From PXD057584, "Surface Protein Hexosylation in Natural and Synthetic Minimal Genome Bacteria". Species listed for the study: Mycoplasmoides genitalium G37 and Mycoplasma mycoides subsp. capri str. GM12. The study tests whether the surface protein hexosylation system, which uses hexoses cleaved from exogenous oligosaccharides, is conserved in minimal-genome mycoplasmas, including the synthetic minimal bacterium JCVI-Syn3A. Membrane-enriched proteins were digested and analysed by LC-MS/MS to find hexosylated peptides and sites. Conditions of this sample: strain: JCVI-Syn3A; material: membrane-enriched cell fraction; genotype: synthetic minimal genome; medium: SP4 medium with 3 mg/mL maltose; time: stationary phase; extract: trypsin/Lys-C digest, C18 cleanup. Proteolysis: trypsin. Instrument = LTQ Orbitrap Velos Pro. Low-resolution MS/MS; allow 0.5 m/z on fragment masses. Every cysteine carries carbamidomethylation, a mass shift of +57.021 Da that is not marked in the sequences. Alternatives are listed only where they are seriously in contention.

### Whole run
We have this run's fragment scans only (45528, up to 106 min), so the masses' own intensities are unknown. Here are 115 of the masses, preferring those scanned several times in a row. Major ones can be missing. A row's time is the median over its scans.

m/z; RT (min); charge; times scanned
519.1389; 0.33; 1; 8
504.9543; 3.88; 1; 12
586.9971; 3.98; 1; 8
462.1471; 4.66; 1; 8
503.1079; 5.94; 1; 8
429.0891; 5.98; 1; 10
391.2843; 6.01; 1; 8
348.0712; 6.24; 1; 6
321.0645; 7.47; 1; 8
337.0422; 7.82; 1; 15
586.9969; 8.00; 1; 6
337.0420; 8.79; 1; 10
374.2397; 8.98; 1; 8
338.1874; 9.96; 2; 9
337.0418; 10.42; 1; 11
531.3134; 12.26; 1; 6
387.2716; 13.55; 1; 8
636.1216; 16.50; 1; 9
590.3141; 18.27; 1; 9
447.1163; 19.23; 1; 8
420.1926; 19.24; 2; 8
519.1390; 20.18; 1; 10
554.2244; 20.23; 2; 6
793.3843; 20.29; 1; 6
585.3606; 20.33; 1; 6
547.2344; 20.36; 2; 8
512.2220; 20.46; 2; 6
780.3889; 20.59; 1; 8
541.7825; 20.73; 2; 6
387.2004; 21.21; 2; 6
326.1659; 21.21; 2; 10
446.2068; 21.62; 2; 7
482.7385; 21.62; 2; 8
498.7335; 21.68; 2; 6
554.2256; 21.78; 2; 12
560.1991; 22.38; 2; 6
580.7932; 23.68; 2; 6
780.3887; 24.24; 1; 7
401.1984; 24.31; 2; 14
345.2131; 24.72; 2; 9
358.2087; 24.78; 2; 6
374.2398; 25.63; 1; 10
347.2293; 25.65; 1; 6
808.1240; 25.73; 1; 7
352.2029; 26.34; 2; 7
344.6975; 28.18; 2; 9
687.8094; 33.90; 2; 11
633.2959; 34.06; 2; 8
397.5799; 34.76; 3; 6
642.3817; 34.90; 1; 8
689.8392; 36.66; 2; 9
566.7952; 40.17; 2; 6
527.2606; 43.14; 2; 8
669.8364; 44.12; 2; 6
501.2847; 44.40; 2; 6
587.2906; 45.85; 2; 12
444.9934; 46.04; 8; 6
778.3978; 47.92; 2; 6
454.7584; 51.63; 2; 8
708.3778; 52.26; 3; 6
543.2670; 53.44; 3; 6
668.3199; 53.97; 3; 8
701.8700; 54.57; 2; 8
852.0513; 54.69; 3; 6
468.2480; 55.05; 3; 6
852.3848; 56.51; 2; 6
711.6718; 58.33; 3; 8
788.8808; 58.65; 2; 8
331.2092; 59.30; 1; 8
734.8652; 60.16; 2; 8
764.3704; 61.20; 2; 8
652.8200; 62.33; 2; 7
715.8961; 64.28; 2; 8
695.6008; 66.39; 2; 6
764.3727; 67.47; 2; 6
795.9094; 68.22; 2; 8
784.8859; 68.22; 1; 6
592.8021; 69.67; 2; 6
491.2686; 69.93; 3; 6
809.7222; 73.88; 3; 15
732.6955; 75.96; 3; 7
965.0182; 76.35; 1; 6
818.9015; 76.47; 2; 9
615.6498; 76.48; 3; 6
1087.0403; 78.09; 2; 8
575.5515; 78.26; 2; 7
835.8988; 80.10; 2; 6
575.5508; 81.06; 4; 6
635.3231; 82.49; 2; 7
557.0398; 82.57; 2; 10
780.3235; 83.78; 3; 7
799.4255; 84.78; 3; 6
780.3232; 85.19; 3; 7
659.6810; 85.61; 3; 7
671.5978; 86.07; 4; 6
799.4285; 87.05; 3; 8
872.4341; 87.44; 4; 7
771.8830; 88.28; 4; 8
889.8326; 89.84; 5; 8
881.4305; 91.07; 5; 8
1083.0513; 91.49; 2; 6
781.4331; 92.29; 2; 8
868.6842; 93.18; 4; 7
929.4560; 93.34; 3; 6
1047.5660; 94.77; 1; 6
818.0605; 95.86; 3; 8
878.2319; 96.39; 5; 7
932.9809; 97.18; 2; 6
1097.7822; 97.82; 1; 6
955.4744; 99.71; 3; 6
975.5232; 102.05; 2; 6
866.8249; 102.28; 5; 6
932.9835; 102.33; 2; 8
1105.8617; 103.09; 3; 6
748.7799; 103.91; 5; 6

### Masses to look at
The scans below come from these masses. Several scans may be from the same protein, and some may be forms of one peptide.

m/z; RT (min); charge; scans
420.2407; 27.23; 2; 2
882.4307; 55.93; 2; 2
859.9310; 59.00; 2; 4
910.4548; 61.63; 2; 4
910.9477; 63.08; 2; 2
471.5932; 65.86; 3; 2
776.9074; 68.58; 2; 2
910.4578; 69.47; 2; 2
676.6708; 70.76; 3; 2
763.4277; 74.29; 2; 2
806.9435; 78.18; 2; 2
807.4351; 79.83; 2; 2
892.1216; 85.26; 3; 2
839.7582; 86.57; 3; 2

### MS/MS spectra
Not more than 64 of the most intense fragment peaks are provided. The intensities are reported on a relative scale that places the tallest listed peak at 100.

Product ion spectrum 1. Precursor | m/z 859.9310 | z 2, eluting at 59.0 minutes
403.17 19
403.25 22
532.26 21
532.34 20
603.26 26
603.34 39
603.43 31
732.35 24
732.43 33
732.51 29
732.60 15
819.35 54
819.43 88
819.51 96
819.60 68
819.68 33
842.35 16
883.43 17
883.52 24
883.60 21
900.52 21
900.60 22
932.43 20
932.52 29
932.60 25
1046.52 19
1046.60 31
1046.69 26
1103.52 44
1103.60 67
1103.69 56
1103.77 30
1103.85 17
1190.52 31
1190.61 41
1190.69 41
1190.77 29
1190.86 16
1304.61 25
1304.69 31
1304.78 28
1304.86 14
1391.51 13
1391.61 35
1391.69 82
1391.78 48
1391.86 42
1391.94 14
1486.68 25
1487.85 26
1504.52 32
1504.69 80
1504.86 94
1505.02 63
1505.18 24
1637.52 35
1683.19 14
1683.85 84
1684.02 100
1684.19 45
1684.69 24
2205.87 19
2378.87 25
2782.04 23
Interpreted peaks:
ion	m/z
y3 +VER	403.25
y4 +E	532.26
y5 +A	603.34
y6 +E	732.43
y7 +S	819.51
y8 +L	932.52
y9 +N	1046.60
y10 +G	1103.60
y11 +S	1190.69
y12 +N	1304.69
y13 +S	1391.69
y14 +I	1504.86
b9	900.60
y14-H2O	1486.68
y14-NH3	1487.85
b9-NH3	883.52
Matches:
* ITISNSGNLSEAEVER - very strong, 99%
From: Chaperone protein DnaK (dnaK, Q6MT06, Mycoplasma mycoides)

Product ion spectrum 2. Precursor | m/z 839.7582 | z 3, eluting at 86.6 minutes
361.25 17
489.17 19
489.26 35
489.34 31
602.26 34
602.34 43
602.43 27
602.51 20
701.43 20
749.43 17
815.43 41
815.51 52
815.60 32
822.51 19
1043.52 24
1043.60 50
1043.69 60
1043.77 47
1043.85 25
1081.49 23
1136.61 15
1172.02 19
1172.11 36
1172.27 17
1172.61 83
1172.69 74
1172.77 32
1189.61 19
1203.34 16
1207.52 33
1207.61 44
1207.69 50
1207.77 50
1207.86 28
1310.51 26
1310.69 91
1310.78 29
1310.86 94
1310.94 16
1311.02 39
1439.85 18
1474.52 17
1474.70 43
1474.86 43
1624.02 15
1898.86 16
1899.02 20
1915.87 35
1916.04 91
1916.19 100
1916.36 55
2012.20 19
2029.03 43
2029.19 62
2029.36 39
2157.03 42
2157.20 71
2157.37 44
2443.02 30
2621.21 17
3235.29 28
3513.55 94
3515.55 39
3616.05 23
Interpreted peaks:
ion	m/z
y3 +GER	361.25
y4 +Q	489.26
y5 +L	602.34
y6 +V	701.43
y7 +N	815.51
y9 +DI	1043.69
y12 +PAV	1310.86
b7	749.43
b11	1207.69
b14 +PAV	1474.70
b18	1916.19
b19 +L	2029.19
b20 +Q	2157.20
b22²⁺ +GE	1172.11
b11-H2O	1189.61
b18-NH3	1899.02
b19-NH3	2012.20
a8	822.51
Matches:
* TQIFSTATDNQPAVDINVLQGER - strong, 90%
From: Chaperone protein DnaK (dnaK, Q6MT06, Mycoplasma mycoides)

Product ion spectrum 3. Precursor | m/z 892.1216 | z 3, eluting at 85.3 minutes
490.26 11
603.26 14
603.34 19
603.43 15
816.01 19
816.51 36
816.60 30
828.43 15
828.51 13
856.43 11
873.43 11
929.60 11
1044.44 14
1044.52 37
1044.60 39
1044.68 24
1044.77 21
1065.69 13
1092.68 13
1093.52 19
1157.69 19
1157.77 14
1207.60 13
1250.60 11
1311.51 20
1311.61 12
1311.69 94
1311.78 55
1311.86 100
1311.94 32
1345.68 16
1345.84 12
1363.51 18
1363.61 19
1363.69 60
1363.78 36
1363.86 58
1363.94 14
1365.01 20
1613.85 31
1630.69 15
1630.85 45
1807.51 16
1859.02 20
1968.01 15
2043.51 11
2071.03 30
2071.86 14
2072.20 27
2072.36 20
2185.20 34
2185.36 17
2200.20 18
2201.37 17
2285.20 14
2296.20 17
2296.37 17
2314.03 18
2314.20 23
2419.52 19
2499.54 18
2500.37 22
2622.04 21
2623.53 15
Interpreted peaks:
ion	m/z
y4	490.26
y5 +L	603.34
y7 +NV	816.51
y8 +I	929.60
y9 +D	1044.60
y12 +PAV	1311.86
b12	1363.69
b15 +PAV	1630.85
b15²⁺	816.01
b16²⁺ +D	873.43
b17 +I	1859.02
b19 +NV	2072.36
b20 +L	2185.20
b21 +Q[Deamidated]	2314.20
b21²⁺	1157.69
b12-H2O	1345.68
b21-H2O	2296.20
a11	1207.60
b20²⁺ or a10	1093.52
b23²⁺ or y23-H2O²⁺	1250.60
Matches:
* RTQIFSTATDNQPAVDINVLQ[Deamidated]GER - strong, 90%
From: Chaperone protein DnaK (dnaK, Q6MT06, Mycoplasma mycoides)

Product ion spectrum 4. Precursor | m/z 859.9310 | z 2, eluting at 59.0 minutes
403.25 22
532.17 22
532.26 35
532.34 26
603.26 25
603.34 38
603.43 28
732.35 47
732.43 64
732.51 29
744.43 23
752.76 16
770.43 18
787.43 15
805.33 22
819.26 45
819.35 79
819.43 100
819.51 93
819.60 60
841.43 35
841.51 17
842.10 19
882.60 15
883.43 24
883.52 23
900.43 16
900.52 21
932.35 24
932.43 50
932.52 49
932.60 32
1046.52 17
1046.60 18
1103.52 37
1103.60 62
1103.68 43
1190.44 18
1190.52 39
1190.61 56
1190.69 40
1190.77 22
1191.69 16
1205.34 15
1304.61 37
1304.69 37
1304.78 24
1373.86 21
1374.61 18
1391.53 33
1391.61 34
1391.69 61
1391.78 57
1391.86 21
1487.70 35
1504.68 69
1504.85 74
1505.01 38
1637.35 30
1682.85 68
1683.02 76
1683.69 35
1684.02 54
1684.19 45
The same precursor as scan 1 and at about the same time. The peaks in common include scan 1's y7, y8, y9, y10, y11, y12, y13 and y14.
Interpreted peaks:
ion	m/z
y3 +VER	403.25
y4 +E	532.26
y5 +A	603.34
y6 +E	732.43
y7 +S	819.43
y8 +L	932.43
y9 +N	1046.60
y10 +G	1103.60
y11 +S	1190.61
y12 +N	1304.61
y13 +S	1391.69
y14 +I	1504.85
y14²⁺	752.76
b8	787.43
b9 +L	900.52
b8-NH3	770.43
b9-H2O	882.60
b9-NH3	883.43
Matches:
* ITISNSGNLSEAEVER - very strong, 99%
From: Chaperone protein DnaK (dnaK, Q6MT06, Mycoplasma mycoides)

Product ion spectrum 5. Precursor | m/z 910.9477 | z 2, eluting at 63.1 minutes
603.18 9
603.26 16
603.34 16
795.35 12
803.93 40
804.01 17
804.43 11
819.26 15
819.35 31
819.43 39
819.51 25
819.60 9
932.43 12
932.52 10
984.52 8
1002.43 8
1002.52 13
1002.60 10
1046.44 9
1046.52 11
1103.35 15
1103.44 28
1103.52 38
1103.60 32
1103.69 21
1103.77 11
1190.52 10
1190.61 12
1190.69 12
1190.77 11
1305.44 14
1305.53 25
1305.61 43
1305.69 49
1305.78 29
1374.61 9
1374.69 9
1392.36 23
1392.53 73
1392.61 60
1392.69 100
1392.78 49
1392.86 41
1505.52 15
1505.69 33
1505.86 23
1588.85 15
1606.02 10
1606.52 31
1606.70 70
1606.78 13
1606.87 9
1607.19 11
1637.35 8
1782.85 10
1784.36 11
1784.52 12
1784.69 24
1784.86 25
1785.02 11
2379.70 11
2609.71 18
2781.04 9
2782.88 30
Against scan 1, the neutral mass is about 102.03 Da heavier. Recurring here: that scan's y5, y7, y8, y9, y10 and y11. Moved by the same mass: scan 1's b9 to 1002.52 (b10 here), y14 to 1606.70 (y15 here).
Interpreted peaks:
ion	m/z
y5	603.34
y7 +SE	819.43
y8 +L	932.43
y9 +N	1046.52
y10 +G	1103.52
y11 +S	1190.69
y12 +N[Deamidated]	1305.69
y13 +S	1392.69
y14 +I	1505.69
y15 +T	1606.70
y15²⁺	803.93
b10	1002.52
y13-H2O	1374.69
y15-H2O	1588.85
b10-H2O	984.52
Matches:
* TITISN[Deamidated]SGNLSEAEVER - very strong, 99%
From: Chaperone protein DnaK (dnaK, Q6MT06, Mycoplasma mycoides)

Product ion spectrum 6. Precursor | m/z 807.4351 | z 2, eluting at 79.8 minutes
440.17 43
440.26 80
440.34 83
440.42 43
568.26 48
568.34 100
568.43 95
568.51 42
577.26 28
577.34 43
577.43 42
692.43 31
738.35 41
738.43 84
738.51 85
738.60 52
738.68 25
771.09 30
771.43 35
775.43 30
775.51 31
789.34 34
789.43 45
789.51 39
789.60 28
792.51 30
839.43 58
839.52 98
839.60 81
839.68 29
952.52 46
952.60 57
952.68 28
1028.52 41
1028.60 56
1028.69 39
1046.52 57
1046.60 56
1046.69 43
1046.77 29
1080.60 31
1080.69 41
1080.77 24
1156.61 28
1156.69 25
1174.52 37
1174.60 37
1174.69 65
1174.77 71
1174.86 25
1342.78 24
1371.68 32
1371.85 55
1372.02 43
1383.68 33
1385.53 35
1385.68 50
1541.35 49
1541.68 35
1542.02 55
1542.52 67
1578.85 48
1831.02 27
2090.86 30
Interpreted peaks:
ion	m/z
y4	440.34
y5 +Q	568.34
y7 +GI	738.51
y8 +T	839.52
y9 +L	952.60
y10 +Q	1080.69
b7	775.51
b10 +TGI	1046.52
b11 +Q	1174.77
b13 +PA	1342.78
b10-H2O	1028.60
b11-H2O	1156.61
Matches:
* SLGQ[Deamidated]FQLTGIQPAPR - strong, 95%
From: Chaperone protein DnaK (dnaK, Q6MT06, Mycoplasma mycoides)

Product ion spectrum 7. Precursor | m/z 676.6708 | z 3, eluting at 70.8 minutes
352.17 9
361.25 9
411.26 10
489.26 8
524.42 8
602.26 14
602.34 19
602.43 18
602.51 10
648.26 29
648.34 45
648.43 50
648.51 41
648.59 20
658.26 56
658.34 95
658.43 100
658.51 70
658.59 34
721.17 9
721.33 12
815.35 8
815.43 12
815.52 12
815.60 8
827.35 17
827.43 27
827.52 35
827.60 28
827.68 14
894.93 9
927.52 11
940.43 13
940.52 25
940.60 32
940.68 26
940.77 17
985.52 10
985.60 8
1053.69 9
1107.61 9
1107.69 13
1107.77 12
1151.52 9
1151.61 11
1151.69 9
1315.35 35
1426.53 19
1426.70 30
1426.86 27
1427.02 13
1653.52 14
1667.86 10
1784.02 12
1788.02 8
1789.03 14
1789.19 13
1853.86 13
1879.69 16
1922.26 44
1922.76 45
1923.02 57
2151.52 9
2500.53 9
Relative to scan 2, the neutral mass is about 489.26 Da lighter. The peaks in common include scan 2's y4, y5 and y7. Moved by the same mass, divided by the ion's charge: scan 2's b14 to 985.52 (b10 here), b18 to 1426.70 (b14 here), b22²⁺ to 927.52 (b18²⁺ here).
Interpreted peaks:
ion	m/z
y4	489.26
y5 +L	602.34
y7 +NV	815.60
b10	985.52
b14	1426.70
b18	1853.86
b18²⁺	927.52
y3 or b4	361.25
y15 or b16	1667.86
Matches:
* STATDNQPAVDINVLQGER - moderate, 70%
* another sequence or form - very weak, 30%
From: Chaperone protein DnaK (dnaK, Q6MT06, Mycoplasma mycoides), if the peptide is right

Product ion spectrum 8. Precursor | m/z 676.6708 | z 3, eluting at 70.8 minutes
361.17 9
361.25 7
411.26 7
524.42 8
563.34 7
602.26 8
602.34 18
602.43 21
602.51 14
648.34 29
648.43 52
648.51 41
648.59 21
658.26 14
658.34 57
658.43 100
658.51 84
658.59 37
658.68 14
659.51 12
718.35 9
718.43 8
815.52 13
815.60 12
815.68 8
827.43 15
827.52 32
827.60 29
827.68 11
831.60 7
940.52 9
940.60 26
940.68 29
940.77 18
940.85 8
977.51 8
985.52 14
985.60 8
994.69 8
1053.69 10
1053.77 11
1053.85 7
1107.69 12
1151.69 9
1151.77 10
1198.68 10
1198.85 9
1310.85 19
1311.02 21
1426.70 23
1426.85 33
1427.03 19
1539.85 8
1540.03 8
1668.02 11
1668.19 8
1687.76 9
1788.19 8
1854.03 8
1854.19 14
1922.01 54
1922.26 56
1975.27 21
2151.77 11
Interpreted peaks:
ion	m/z
y5	602.43
y7 +NV	815.60
y12	1311.02
b7	718.35
b10 +PAV	985.52
b14	1426.85
b15 +L	1539.85
b18 +QGE	1854.19
y3 or b4	361.17
y15 or b16	1668.02
Matches:
* STATDNQPAVDINVLQGER - weak, 45%
* another sequence or form - weak, 55%
From: Chaperone protein DnaK (dnaK, Q6MT06, Mycoplasma mycoides), if the peptide is right

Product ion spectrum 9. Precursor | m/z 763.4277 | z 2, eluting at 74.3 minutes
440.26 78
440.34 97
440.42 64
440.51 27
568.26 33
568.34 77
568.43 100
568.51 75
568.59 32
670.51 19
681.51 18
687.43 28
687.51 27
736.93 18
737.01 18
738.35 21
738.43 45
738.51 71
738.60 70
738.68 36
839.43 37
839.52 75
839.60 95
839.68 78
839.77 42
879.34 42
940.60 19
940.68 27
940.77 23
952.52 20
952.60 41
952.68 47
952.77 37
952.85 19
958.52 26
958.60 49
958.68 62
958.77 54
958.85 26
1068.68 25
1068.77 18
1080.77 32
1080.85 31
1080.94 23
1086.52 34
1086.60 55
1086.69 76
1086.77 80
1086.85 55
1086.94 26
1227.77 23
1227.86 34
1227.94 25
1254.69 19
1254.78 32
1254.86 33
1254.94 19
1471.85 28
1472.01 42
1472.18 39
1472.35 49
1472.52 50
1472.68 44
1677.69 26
Relative to scan 6, this peptide measures about 88.01 Da lighter. The peaks in common include scan 6's y4, y5, y7, y8, y9 and y10. Moved by the same mass: that scan's b7 to 687.43 (b6 here), b10 to 958.68 (b9 here), b11 to 1086.77 (b10 here), b13 to 1254.86 (b12 here).
Interpreted peaks:
ion	m/z
y4	440.34
y5 +Q	568.43
y6 +I	681.51
y7 +G	738.51
y8 +T	839.60
y9 +L	952.68
y10 +Q	1080.77
y11 +F	1227.86
b6	687.43
b9 +TGI	958.68
b10 +Q	1086.77
b12 +PA	1254.86
b6-NH3	670.51
b9-H2O	940.68
b10-H2O	1068.68
Matches:
* LGQFQLTGIQPAPR - strong, 90%
From: Chaperone protein DnaK (dnaK, Q6MT06, Mycoplasma mycoides)

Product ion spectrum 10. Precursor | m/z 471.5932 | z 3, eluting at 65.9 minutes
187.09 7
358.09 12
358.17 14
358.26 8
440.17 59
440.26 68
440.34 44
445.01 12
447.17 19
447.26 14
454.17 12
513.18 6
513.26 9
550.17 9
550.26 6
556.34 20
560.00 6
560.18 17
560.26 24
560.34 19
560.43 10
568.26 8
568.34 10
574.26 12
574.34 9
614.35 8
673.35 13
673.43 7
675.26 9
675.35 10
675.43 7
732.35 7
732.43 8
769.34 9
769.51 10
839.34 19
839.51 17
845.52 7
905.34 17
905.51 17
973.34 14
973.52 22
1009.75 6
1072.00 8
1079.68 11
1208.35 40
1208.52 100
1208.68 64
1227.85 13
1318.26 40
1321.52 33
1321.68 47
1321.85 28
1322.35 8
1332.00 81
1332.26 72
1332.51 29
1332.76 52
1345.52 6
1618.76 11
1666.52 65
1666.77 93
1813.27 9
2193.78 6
Compared with scan 9, the neutral mass is about 113.08 Da lighter. Shared peaks include scan 9's y4, y5, y8 and y11. Moved by the same mass: that scan's b6 to 574.26 (b5 here), b9 to 845.52 (b8 here), b10 to 973.52 (b9 here).
Interpreted peaks:
ion	m/z
y4	440.26
y5 +Q	568.34
y8 +TGI	839.34
y11 +FQL	1227.85
y11²⁺	614.35
b5	574.26
b6 +T	675.35
b7 +G	732.43
b8 +I	845.52
b9 +Q	973.52
y5-H2O	550.17
b5-H2O	556.34
b7-H2O²⁺ or b7-NH3²⁺	358.17
Matches:
* GQFQLTGIQPAPR - moderate, 80%
* another sequence or form - very weak, 20%
From: Chaperone protein DnaK (dnaK, Q6MT06, Mycoplasma mycoides), if the peptide is right

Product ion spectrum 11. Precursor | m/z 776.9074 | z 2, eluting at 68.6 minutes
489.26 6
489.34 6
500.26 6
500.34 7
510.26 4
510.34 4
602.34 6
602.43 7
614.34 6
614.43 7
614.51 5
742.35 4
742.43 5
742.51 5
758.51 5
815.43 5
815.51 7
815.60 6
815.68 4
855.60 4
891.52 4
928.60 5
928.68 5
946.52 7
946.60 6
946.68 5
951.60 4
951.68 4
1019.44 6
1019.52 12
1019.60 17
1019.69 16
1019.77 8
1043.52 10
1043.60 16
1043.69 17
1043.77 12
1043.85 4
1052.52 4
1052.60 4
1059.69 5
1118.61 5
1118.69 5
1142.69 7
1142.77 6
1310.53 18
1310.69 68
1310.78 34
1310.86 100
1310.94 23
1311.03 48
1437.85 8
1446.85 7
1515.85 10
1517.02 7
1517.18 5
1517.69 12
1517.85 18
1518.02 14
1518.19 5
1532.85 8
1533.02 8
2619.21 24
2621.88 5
Against scan 2, this peptide measures about 964.45 Da lighter. The peaks in common include that scan's y4, y5, y7, y9 and y12. Shifted by that mass: that scan's b14 to 510.26 (b5 here), b18 to 951.60 (b9 here).
Interpreted peaks:
ion	m/z
y4	489.26
y5 +L	602.43
y7 +NV	815.51
y8 +I	928.60
y9 +D	1043.69
y10 +V	1142.69
y12 +PA	1310.86
b5	510.26
b9	951.60
Matches:
* NQPAVDINVLQGER - strong, 90%
From: Chaperone protein DnaK (dnaK, Q6MT06, Mycoplasma mycoides)

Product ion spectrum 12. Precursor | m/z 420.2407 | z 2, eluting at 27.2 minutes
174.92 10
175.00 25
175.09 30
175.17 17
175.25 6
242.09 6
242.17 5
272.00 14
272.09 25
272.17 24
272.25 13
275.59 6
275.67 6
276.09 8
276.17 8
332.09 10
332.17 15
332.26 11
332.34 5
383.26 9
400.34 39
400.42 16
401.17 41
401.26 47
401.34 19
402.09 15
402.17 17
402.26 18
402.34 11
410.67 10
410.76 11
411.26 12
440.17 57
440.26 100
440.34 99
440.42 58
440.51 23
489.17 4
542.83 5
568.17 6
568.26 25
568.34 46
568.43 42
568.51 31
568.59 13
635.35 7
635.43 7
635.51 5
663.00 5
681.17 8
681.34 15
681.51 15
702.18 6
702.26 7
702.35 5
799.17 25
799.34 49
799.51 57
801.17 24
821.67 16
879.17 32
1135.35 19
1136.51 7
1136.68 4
Against scan 9, the neutral mass is about 686.37 Da lighter. Recurring here: that scan's y4, y5 and y6. Shifted by that mass: scan 9's b10 to 400.34 (b4 here).
Interpreted peaks:
ion	m/z
y1 +R	175.09
y4 +PAP	440.26
y5 +Q	568.34
y6 +I	681.51
b4	400.34
b4-NH3	383.26
y2 or b3	272.00
p-H2O²⁺	411.26
Matches:
* TGIQPAPR - very strong, 98%
From: Chaperone protein DnaK (dnaK, Q6MT06, Mycoplasma mycoides)

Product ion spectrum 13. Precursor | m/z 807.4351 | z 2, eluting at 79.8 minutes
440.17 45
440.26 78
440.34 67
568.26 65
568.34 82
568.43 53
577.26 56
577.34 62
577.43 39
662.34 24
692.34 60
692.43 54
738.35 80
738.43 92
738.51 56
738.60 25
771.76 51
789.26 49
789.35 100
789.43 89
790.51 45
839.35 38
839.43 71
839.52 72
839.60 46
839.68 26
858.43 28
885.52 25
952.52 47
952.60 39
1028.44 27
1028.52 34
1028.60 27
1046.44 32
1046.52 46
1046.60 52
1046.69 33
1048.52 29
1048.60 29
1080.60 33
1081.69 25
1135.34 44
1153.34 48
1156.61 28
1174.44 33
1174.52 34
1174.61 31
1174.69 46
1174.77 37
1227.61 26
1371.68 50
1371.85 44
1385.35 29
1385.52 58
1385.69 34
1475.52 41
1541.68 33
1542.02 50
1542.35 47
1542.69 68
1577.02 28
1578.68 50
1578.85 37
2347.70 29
Same precursor as scan 6 and at about the same time. Shared peaks include scan 6's b10, b11, y4, y5, y7, y8, y9 and y10.
Interpreted peaks:
ion	m/z
y4	440.26
y5 +Q	568.34
y7 +GI	738.43
y8 +T	839.52
y9 +L	952.52
y10 +Q	1080.60
y11 +F	1227.61
b6	662.34
b10	1046.60
b11 +Q	1174.69
b8-H2O	858.43
b10-H2O	1028.52
b11-H2O	1156.61
y10 iso1	1081.69
Matches:
* SLGQ[Deamidated]FQLTGIQPAPR - strong, 90%
From: Chaperone protein DnaK (dnaK, Q6MT06, Mycoplasma mycoides)

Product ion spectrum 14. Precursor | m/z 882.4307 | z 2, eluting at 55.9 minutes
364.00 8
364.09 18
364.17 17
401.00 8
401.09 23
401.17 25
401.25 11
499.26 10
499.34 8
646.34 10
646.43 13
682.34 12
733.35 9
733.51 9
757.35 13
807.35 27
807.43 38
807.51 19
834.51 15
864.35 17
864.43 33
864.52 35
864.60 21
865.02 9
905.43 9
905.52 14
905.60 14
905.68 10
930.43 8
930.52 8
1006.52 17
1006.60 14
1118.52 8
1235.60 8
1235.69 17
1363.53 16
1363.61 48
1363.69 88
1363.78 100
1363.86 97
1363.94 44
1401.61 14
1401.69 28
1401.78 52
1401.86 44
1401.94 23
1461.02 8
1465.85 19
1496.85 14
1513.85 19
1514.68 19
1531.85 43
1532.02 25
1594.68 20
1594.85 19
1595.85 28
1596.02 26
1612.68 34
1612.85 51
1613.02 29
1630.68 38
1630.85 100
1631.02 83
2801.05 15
Compared with scan 3, the neutral mass is about 910.50 Da lighter. Recurring here: that scan's b12 and b15. Shifted by that mass: that scan's y12 to 401.17 (y4 here).
Interpreted peaks:
ion	m/z
y4	401.17
y9	930.43
y11 +ST	1118.52
b4	499.26
b5 +F	646.43
b6 +S	733.35
b7 +T	834.51
b8 +A	905.52
b9 +T	1006.52
b11 +DN	1235.69
b12 +Q	1363.78
b12²⁺	682.34
b13 +P	1461.02
b14 +A	1531.85
b15 +V	1630.85
b14-H2O	1513.85
b15-H2O	1612.85
b14-H2O iso1	1514.68
Matches:
* RTQIFSTATDNQPAVD - very strong, 99%
From: Chaperone protein DnaK (dnaK, Q6MT06, Mycoplasma mycoides)

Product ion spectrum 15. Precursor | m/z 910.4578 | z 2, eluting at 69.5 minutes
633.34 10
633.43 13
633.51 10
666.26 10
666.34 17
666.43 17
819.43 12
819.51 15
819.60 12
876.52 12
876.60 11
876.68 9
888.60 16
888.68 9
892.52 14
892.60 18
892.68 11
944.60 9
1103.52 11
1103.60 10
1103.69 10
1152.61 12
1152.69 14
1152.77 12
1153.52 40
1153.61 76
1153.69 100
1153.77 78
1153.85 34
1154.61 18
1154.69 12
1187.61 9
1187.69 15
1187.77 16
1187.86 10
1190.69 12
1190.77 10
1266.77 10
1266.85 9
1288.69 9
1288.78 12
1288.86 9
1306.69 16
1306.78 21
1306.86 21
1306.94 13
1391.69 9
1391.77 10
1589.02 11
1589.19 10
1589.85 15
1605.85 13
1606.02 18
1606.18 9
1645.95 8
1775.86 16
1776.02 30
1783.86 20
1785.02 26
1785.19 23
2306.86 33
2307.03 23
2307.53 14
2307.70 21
Relative to scan 5, this peptide measures about 0.98 Da lighter. The peaks in common include scan 5's y7, y10 and y11.
Interpreted peaks:
ion	m/z
y7	819.51
y10 +GNL	1103.52
y11 +S	1190.69
y13 +SN	1391.77
y15 +TI	1606.02
b9	888.60
b13	1288.78
b16 +EVE	1645.95
Matches:
* TITISNSGNLSEAEVER - strong, 90%
From: Chaperone protein DnaK (dnaK, Q6MT06, Mycoplasma mycoides)

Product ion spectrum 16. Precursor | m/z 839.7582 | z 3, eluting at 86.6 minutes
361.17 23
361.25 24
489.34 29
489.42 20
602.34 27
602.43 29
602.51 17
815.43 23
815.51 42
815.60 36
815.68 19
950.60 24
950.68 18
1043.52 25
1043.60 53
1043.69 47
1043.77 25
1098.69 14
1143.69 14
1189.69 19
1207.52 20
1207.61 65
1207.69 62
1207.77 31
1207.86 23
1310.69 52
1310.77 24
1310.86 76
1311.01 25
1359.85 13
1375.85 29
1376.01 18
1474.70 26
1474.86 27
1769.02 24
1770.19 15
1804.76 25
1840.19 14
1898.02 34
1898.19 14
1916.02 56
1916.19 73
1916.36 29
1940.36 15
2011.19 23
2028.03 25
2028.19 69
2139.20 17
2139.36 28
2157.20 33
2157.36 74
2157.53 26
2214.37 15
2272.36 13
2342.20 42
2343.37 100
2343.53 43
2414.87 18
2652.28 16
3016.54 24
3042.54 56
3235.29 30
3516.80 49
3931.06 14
The same precursor as scan 2 and at about the same time. The peaks in common include scan 2's b18, b20, y3, y4, y5, y7, y9 and y12.
Interpreted peaks:
ion	m/z
y3 +GER	361.25
y4 +Q	489.34
y5 +L	602.43
y7 +NV	815.51
y9 +DI	1043.60
y12 +PAV	1310.86
y16	1769.02
y17 +A	1840.19
y19 +ST	2028.19
b11	1207.61
b13 +PA	1375.85
b14 +V	1474.86
b18	1916.19
b20 +LQ	2157.36
b21 +G	2214.37
b22 +E	2343.37
b11-H2O	1189.69
b18-H2O	1898.02
b20-H2O	2139.20
b21-H2O²⁺	1098.69
b19-H2O or y19-NH3	2011.19
y16 iso1	1770.19
Matches:
* TQIFSTATDNQPAVDINVLQGER - very strong, 99%
From: Chaperone protein DnaK (dnaK, Q6MT06, Mycoplasma mycoides)

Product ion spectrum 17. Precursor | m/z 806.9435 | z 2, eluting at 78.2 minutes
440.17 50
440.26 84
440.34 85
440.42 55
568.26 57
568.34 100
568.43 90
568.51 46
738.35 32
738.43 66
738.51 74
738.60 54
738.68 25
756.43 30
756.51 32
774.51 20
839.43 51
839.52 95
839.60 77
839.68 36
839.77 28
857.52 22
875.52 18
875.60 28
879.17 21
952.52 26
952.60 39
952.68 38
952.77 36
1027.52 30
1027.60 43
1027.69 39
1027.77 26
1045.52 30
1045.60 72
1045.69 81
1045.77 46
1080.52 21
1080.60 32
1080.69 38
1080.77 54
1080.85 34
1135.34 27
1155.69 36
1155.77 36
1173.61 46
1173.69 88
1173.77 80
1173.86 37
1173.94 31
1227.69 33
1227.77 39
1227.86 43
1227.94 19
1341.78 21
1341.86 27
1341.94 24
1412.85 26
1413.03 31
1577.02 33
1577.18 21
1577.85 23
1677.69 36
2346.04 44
Relative to scan 6, this peptide measures about 0.98 Da lighter. Recurring here: scan 6's y4, y5, y7, y8, y9 and y10.
Interpreted peaks:
ion	m/z
y4	440.34
y5 +Q	568.34
y7 +GI	738.51
y8 +T	839.52
y9 +L	952.60
y10 +Q	1080.77
y11 +F	1227.86
y13 +GQ	1413.03
b7	774.51
b8 +T	875.60
b10 +GI	1045.69
b11 +Q	1173.69
b13 +PA	1341.86
b7-H2O	756.51
b8-H2O	857.52
b10-H2O	1027.60
b11-H2O	1155.69
Matches:
* SLGQFQLTGIQPAPR - very strong, 99%
From: Chaperone protein DnaK (dnaK, Q6MT06, Mycoplasma mycoides)

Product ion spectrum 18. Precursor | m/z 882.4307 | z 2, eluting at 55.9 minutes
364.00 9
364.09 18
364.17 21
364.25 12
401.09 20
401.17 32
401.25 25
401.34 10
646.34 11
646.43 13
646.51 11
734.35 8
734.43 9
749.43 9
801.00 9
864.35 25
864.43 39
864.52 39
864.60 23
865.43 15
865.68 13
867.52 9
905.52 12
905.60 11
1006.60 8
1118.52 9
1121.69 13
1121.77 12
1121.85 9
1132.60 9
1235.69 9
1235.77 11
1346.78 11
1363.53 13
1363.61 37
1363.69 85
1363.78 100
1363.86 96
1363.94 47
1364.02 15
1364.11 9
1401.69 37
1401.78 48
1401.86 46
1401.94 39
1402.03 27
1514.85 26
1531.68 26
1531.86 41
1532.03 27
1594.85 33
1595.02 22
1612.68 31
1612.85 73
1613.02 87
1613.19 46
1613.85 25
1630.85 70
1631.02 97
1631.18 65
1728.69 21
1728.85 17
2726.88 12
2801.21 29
The same precursor as scan 14 and at about the same time. Shared peaks include that scan's b8, b9, b11, b12, b14, b15, y4 and y11.
Interpreted peaks:
ion	m/z
y4	401.17
y11	1118.52
b5	646.43
b8 +STA	905.52
b9 +T	1006.60
b10 +D	1121.69
b11 +N	1235.77
b12 +Q	1363.78
b14 +PA	1531.86
b15 +V	1631.02
b12-NH3	1346.78
b14-NH3	1514.85
b15-H2O	1613.02
Matches:
* RTQIFSTATDNQPAVD - very strong, 99%
From: Chaperone protein DnaK (dnaK, Q6MT06, Mycoplasma mycoides)

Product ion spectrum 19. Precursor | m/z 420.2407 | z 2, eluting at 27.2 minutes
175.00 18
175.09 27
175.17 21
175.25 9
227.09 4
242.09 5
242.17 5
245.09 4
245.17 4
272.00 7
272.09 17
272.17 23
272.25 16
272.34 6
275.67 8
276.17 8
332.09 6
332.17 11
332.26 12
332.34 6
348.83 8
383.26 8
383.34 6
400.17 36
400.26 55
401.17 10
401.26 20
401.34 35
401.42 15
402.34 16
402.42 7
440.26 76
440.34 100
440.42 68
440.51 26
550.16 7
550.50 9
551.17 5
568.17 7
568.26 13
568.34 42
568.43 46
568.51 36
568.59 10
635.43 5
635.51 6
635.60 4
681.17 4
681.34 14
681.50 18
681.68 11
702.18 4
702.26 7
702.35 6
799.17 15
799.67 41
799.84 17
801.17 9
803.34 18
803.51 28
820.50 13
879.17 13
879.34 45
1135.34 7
Same precursor as scan 12 and at about the same time. Recurring here: that scan's b4, y1, y4, y5 and y6.
Interpreted peaks:
ion	m/z
y1 +R	175.09
y4 +PAP	440.34
y5 +Q	568.43
y6 +I	681.50
b4	400.26
b4-NH3	383.26
y2 or b3	272.09
b4 iso1	401.17
Matches:
* TGIQPAPR - very strong, 98%
From: Chaperone protein DnaK (dnaK, Q6MT06, Mycoplasma mycoides)

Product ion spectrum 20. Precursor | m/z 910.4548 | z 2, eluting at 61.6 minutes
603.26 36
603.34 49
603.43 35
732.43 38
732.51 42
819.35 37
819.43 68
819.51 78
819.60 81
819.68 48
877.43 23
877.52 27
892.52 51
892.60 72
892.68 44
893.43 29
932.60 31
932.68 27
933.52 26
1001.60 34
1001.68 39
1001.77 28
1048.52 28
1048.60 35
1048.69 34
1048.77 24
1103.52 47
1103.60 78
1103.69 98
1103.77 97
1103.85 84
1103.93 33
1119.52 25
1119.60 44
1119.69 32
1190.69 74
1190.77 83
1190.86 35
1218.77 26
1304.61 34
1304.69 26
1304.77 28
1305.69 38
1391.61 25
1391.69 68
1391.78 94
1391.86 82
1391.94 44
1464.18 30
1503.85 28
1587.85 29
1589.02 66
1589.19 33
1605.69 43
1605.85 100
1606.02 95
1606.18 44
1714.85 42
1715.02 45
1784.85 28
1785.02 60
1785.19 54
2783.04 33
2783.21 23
Same precursor as scan 15, but 8 min earlier. Shared peaks include that scan's y7, y10, y11, y13 and y15.
Interpreted peaks:
ion	m/z
y5	603.34
y6 +E	732.51
y7 +S	819.60
y8 +L	932.60
y10 +GN	1103.69
y11 +S	1190.77
y12 +N	1304.61
y13 +S	1391.78
y15 +TI	1605.85
b10	1001.68
y15-H2O	1587.85
Matches:
* TITISNSGNLSEAEVER - strong, 90%
From: Chaperone protein DnaK (dnaK, Q6MT06, Mycoplasma mycoides)

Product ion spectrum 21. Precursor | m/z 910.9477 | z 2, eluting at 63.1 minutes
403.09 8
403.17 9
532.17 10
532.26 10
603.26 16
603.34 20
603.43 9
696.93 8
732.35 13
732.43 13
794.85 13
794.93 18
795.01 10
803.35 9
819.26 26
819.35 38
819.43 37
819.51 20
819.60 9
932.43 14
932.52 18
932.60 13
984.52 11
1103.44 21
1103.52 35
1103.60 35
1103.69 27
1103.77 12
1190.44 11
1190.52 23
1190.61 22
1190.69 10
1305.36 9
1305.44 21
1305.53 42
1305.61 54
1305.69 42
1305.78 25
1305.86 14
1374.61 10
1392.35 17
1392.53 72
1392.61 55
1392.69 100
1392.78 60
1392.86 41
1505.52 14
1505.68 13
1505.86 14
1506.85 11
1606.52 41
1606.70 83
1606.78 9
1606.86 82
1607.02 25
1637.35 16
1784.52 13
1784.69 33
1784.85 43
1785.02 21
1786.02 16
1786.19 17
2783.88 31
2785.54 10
Same precursor as scan 5 and at about the same time. Recurring here: scan 5's y7, y8, y10, y11, y12, y13, y14 and y15.
Interpreted peaks:
ion	m/z
y3 +VER	403.17
y4 +E	532.17
y5 +A	603.34
y6 +E	732.35
y7 +S	819.35
y8 +L	932.52
y10 +GN	1103.52
y11 +S	1190.52
y12 +N[Deamidated]	1305.61
y13 +S	1392.69
y13²⁺	696.93
y14 +I	1505.52
y15 +T	1606.70
y13-H2O	1374.61
y15-H2O²⁺	794.93
b10-H2O	984.52
Matches:
* TITISN[Deamidated]SGNLSEAEVER - very strong, 99%
From: Chaperone protein DnaK (dnaK, Q6MT06, Mycoplasma mycoides)

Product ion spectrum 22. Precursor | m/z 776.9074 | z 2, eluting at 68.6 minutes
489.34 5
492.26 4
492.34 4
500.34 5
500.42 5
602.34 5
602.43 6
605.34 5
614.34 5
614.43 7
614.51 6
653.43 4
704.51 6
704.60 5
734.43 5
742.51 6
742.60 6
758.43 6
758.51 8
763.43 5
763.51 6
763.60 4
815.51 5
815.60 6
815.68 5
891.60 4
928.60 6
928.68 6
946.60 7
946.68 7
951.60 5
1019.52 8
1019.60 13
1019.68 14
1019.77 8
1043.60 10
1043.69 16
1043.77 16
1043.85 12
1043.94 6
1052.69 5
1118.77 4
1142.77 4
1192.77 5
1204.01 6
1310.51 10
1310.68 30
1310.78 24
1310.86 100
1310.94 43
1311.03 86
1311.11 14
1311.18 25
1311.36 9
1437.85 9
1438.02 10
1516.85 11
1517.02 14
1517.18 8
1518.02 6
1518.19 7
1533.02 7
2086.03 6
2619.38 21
Same precursor as scan 11 and at about the same time. Recurring here: scan 11's b9, y4, y5, y7, y8, y9, y10 and y12.
Interpreted peaks:
ion	m/z
y4	489.34
y5 +L	602.43
y7 +NV	815.60
y8 +I	928.68
y9 +D	1043.77
y10 +V	1142.77
y12 +PA	1310.86
b9	951.60
b11 +LQ	1192.77
b5-H2O	492.26
Matches:
* NQPAVDINVLQGER - strong, 90%
From: Chaperone protein DnaK (dnaK, Q6MT06, Mycoplasma mycoides)

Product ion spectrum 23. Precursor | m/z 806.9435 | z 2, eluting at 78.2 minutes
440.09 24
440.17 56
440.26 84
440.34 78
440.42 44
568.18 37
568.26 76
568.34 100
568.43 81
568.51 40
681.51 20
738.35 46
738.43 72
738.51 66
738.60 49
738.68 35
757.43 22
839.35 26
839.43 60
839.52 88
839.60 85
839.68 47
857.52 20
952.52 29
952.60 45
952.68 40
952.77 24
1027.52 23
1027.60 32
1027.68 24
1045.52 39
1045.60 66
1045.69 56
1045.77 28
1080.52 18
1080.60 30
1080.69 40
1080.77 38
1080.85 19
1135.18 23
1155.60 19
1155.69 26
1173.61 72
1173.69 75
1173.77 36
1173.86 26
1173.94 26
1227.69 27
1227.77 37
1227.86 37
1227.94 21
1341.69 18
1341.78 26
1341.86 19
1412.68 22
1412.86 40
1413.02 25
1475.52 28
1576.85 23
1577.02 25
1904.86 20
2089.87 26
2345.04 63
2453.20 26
Same precursor as scan 17 and at about the same time. Shared peaks include that scan's y4, y5, y7, y8, y9, y10, y11 and y13.
Interpreted peaks:
ion	m/z
y4	440.26
y5 +Q	568.34
y6 +I	681.51
y7 +G	738.43
y8 +T	839.52
y9 +L	952.60
y10 +Q	1080.69
y11 +F	1227.77
y13 +GQ	1412.86
b10	1045.60
b11 +Q	1173.69
b13 +PA	1341.78
b7-NH3	757.43
b8-H2O	857.52
b10-H2O	1027.60
b11-H2O	1155.69
Matches:
* SLGQFQLTGIQPAPR - very strong, 99%
From: Chaperone protein DnaK (dnaK, Q6MT06, Mycoplasma mycoides)

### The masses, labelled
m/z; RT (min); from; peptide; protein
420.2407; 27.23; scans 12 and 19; TGIQPAPR; dnaK
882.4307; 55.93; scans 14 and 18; RTQIFSTATDNQPAVD; dnaK
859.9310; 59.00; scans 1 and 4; ITISNSGNLSEAEVER; dnaK
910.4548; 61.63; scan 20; TITISNSGNLSEAEVER; dnaK
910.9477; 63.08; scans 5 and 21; TITISN[Deamidated]SGNLSEAEVER; dnaK
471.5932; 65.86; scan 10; GQFQLTGIQPAPR (uncertain); dnaK, if the peptide is right
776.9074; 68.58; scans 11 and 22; NQPAVDINVLQGER; dnaK
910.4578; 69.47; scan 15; TITISNSGNLSEAEVER; dnaK
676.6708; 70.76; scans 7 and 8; STATDNQPAVDINVLQGER (uncertain); dnaK, if the peptide is right
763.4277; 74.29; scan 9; LGQFQLTGIQPAPR; dnaK
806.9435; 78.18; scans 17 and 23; SLGQFQLTGIQPAPR; dnaK
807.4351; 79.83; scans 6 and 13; SLGQ[Deamidated]FQLTGIQPAPR; dnaK
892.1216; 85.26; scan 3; RTQIFSTATDNQPAVDINVLQ[Deamidated]GER; dnaK
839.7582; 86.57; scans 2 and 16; TQIFSTATDNQPAVDINVLQGER; dnaK

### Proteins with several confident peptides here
- Scans 1, 2, 3, 4, 5, 6, 9, 11, 12, 13, 14, 15, 16, 17, 18, 19, 20, 21, 22 and 23: 9 peptides of Chaperone protein DnaK (dnaK, Q6MT06, Mycoplasma mycoides). These scans cover residues 394-417, 425-439 and 470-486 of its 591 residues. Scans 7, 8 and 10 may belong here too.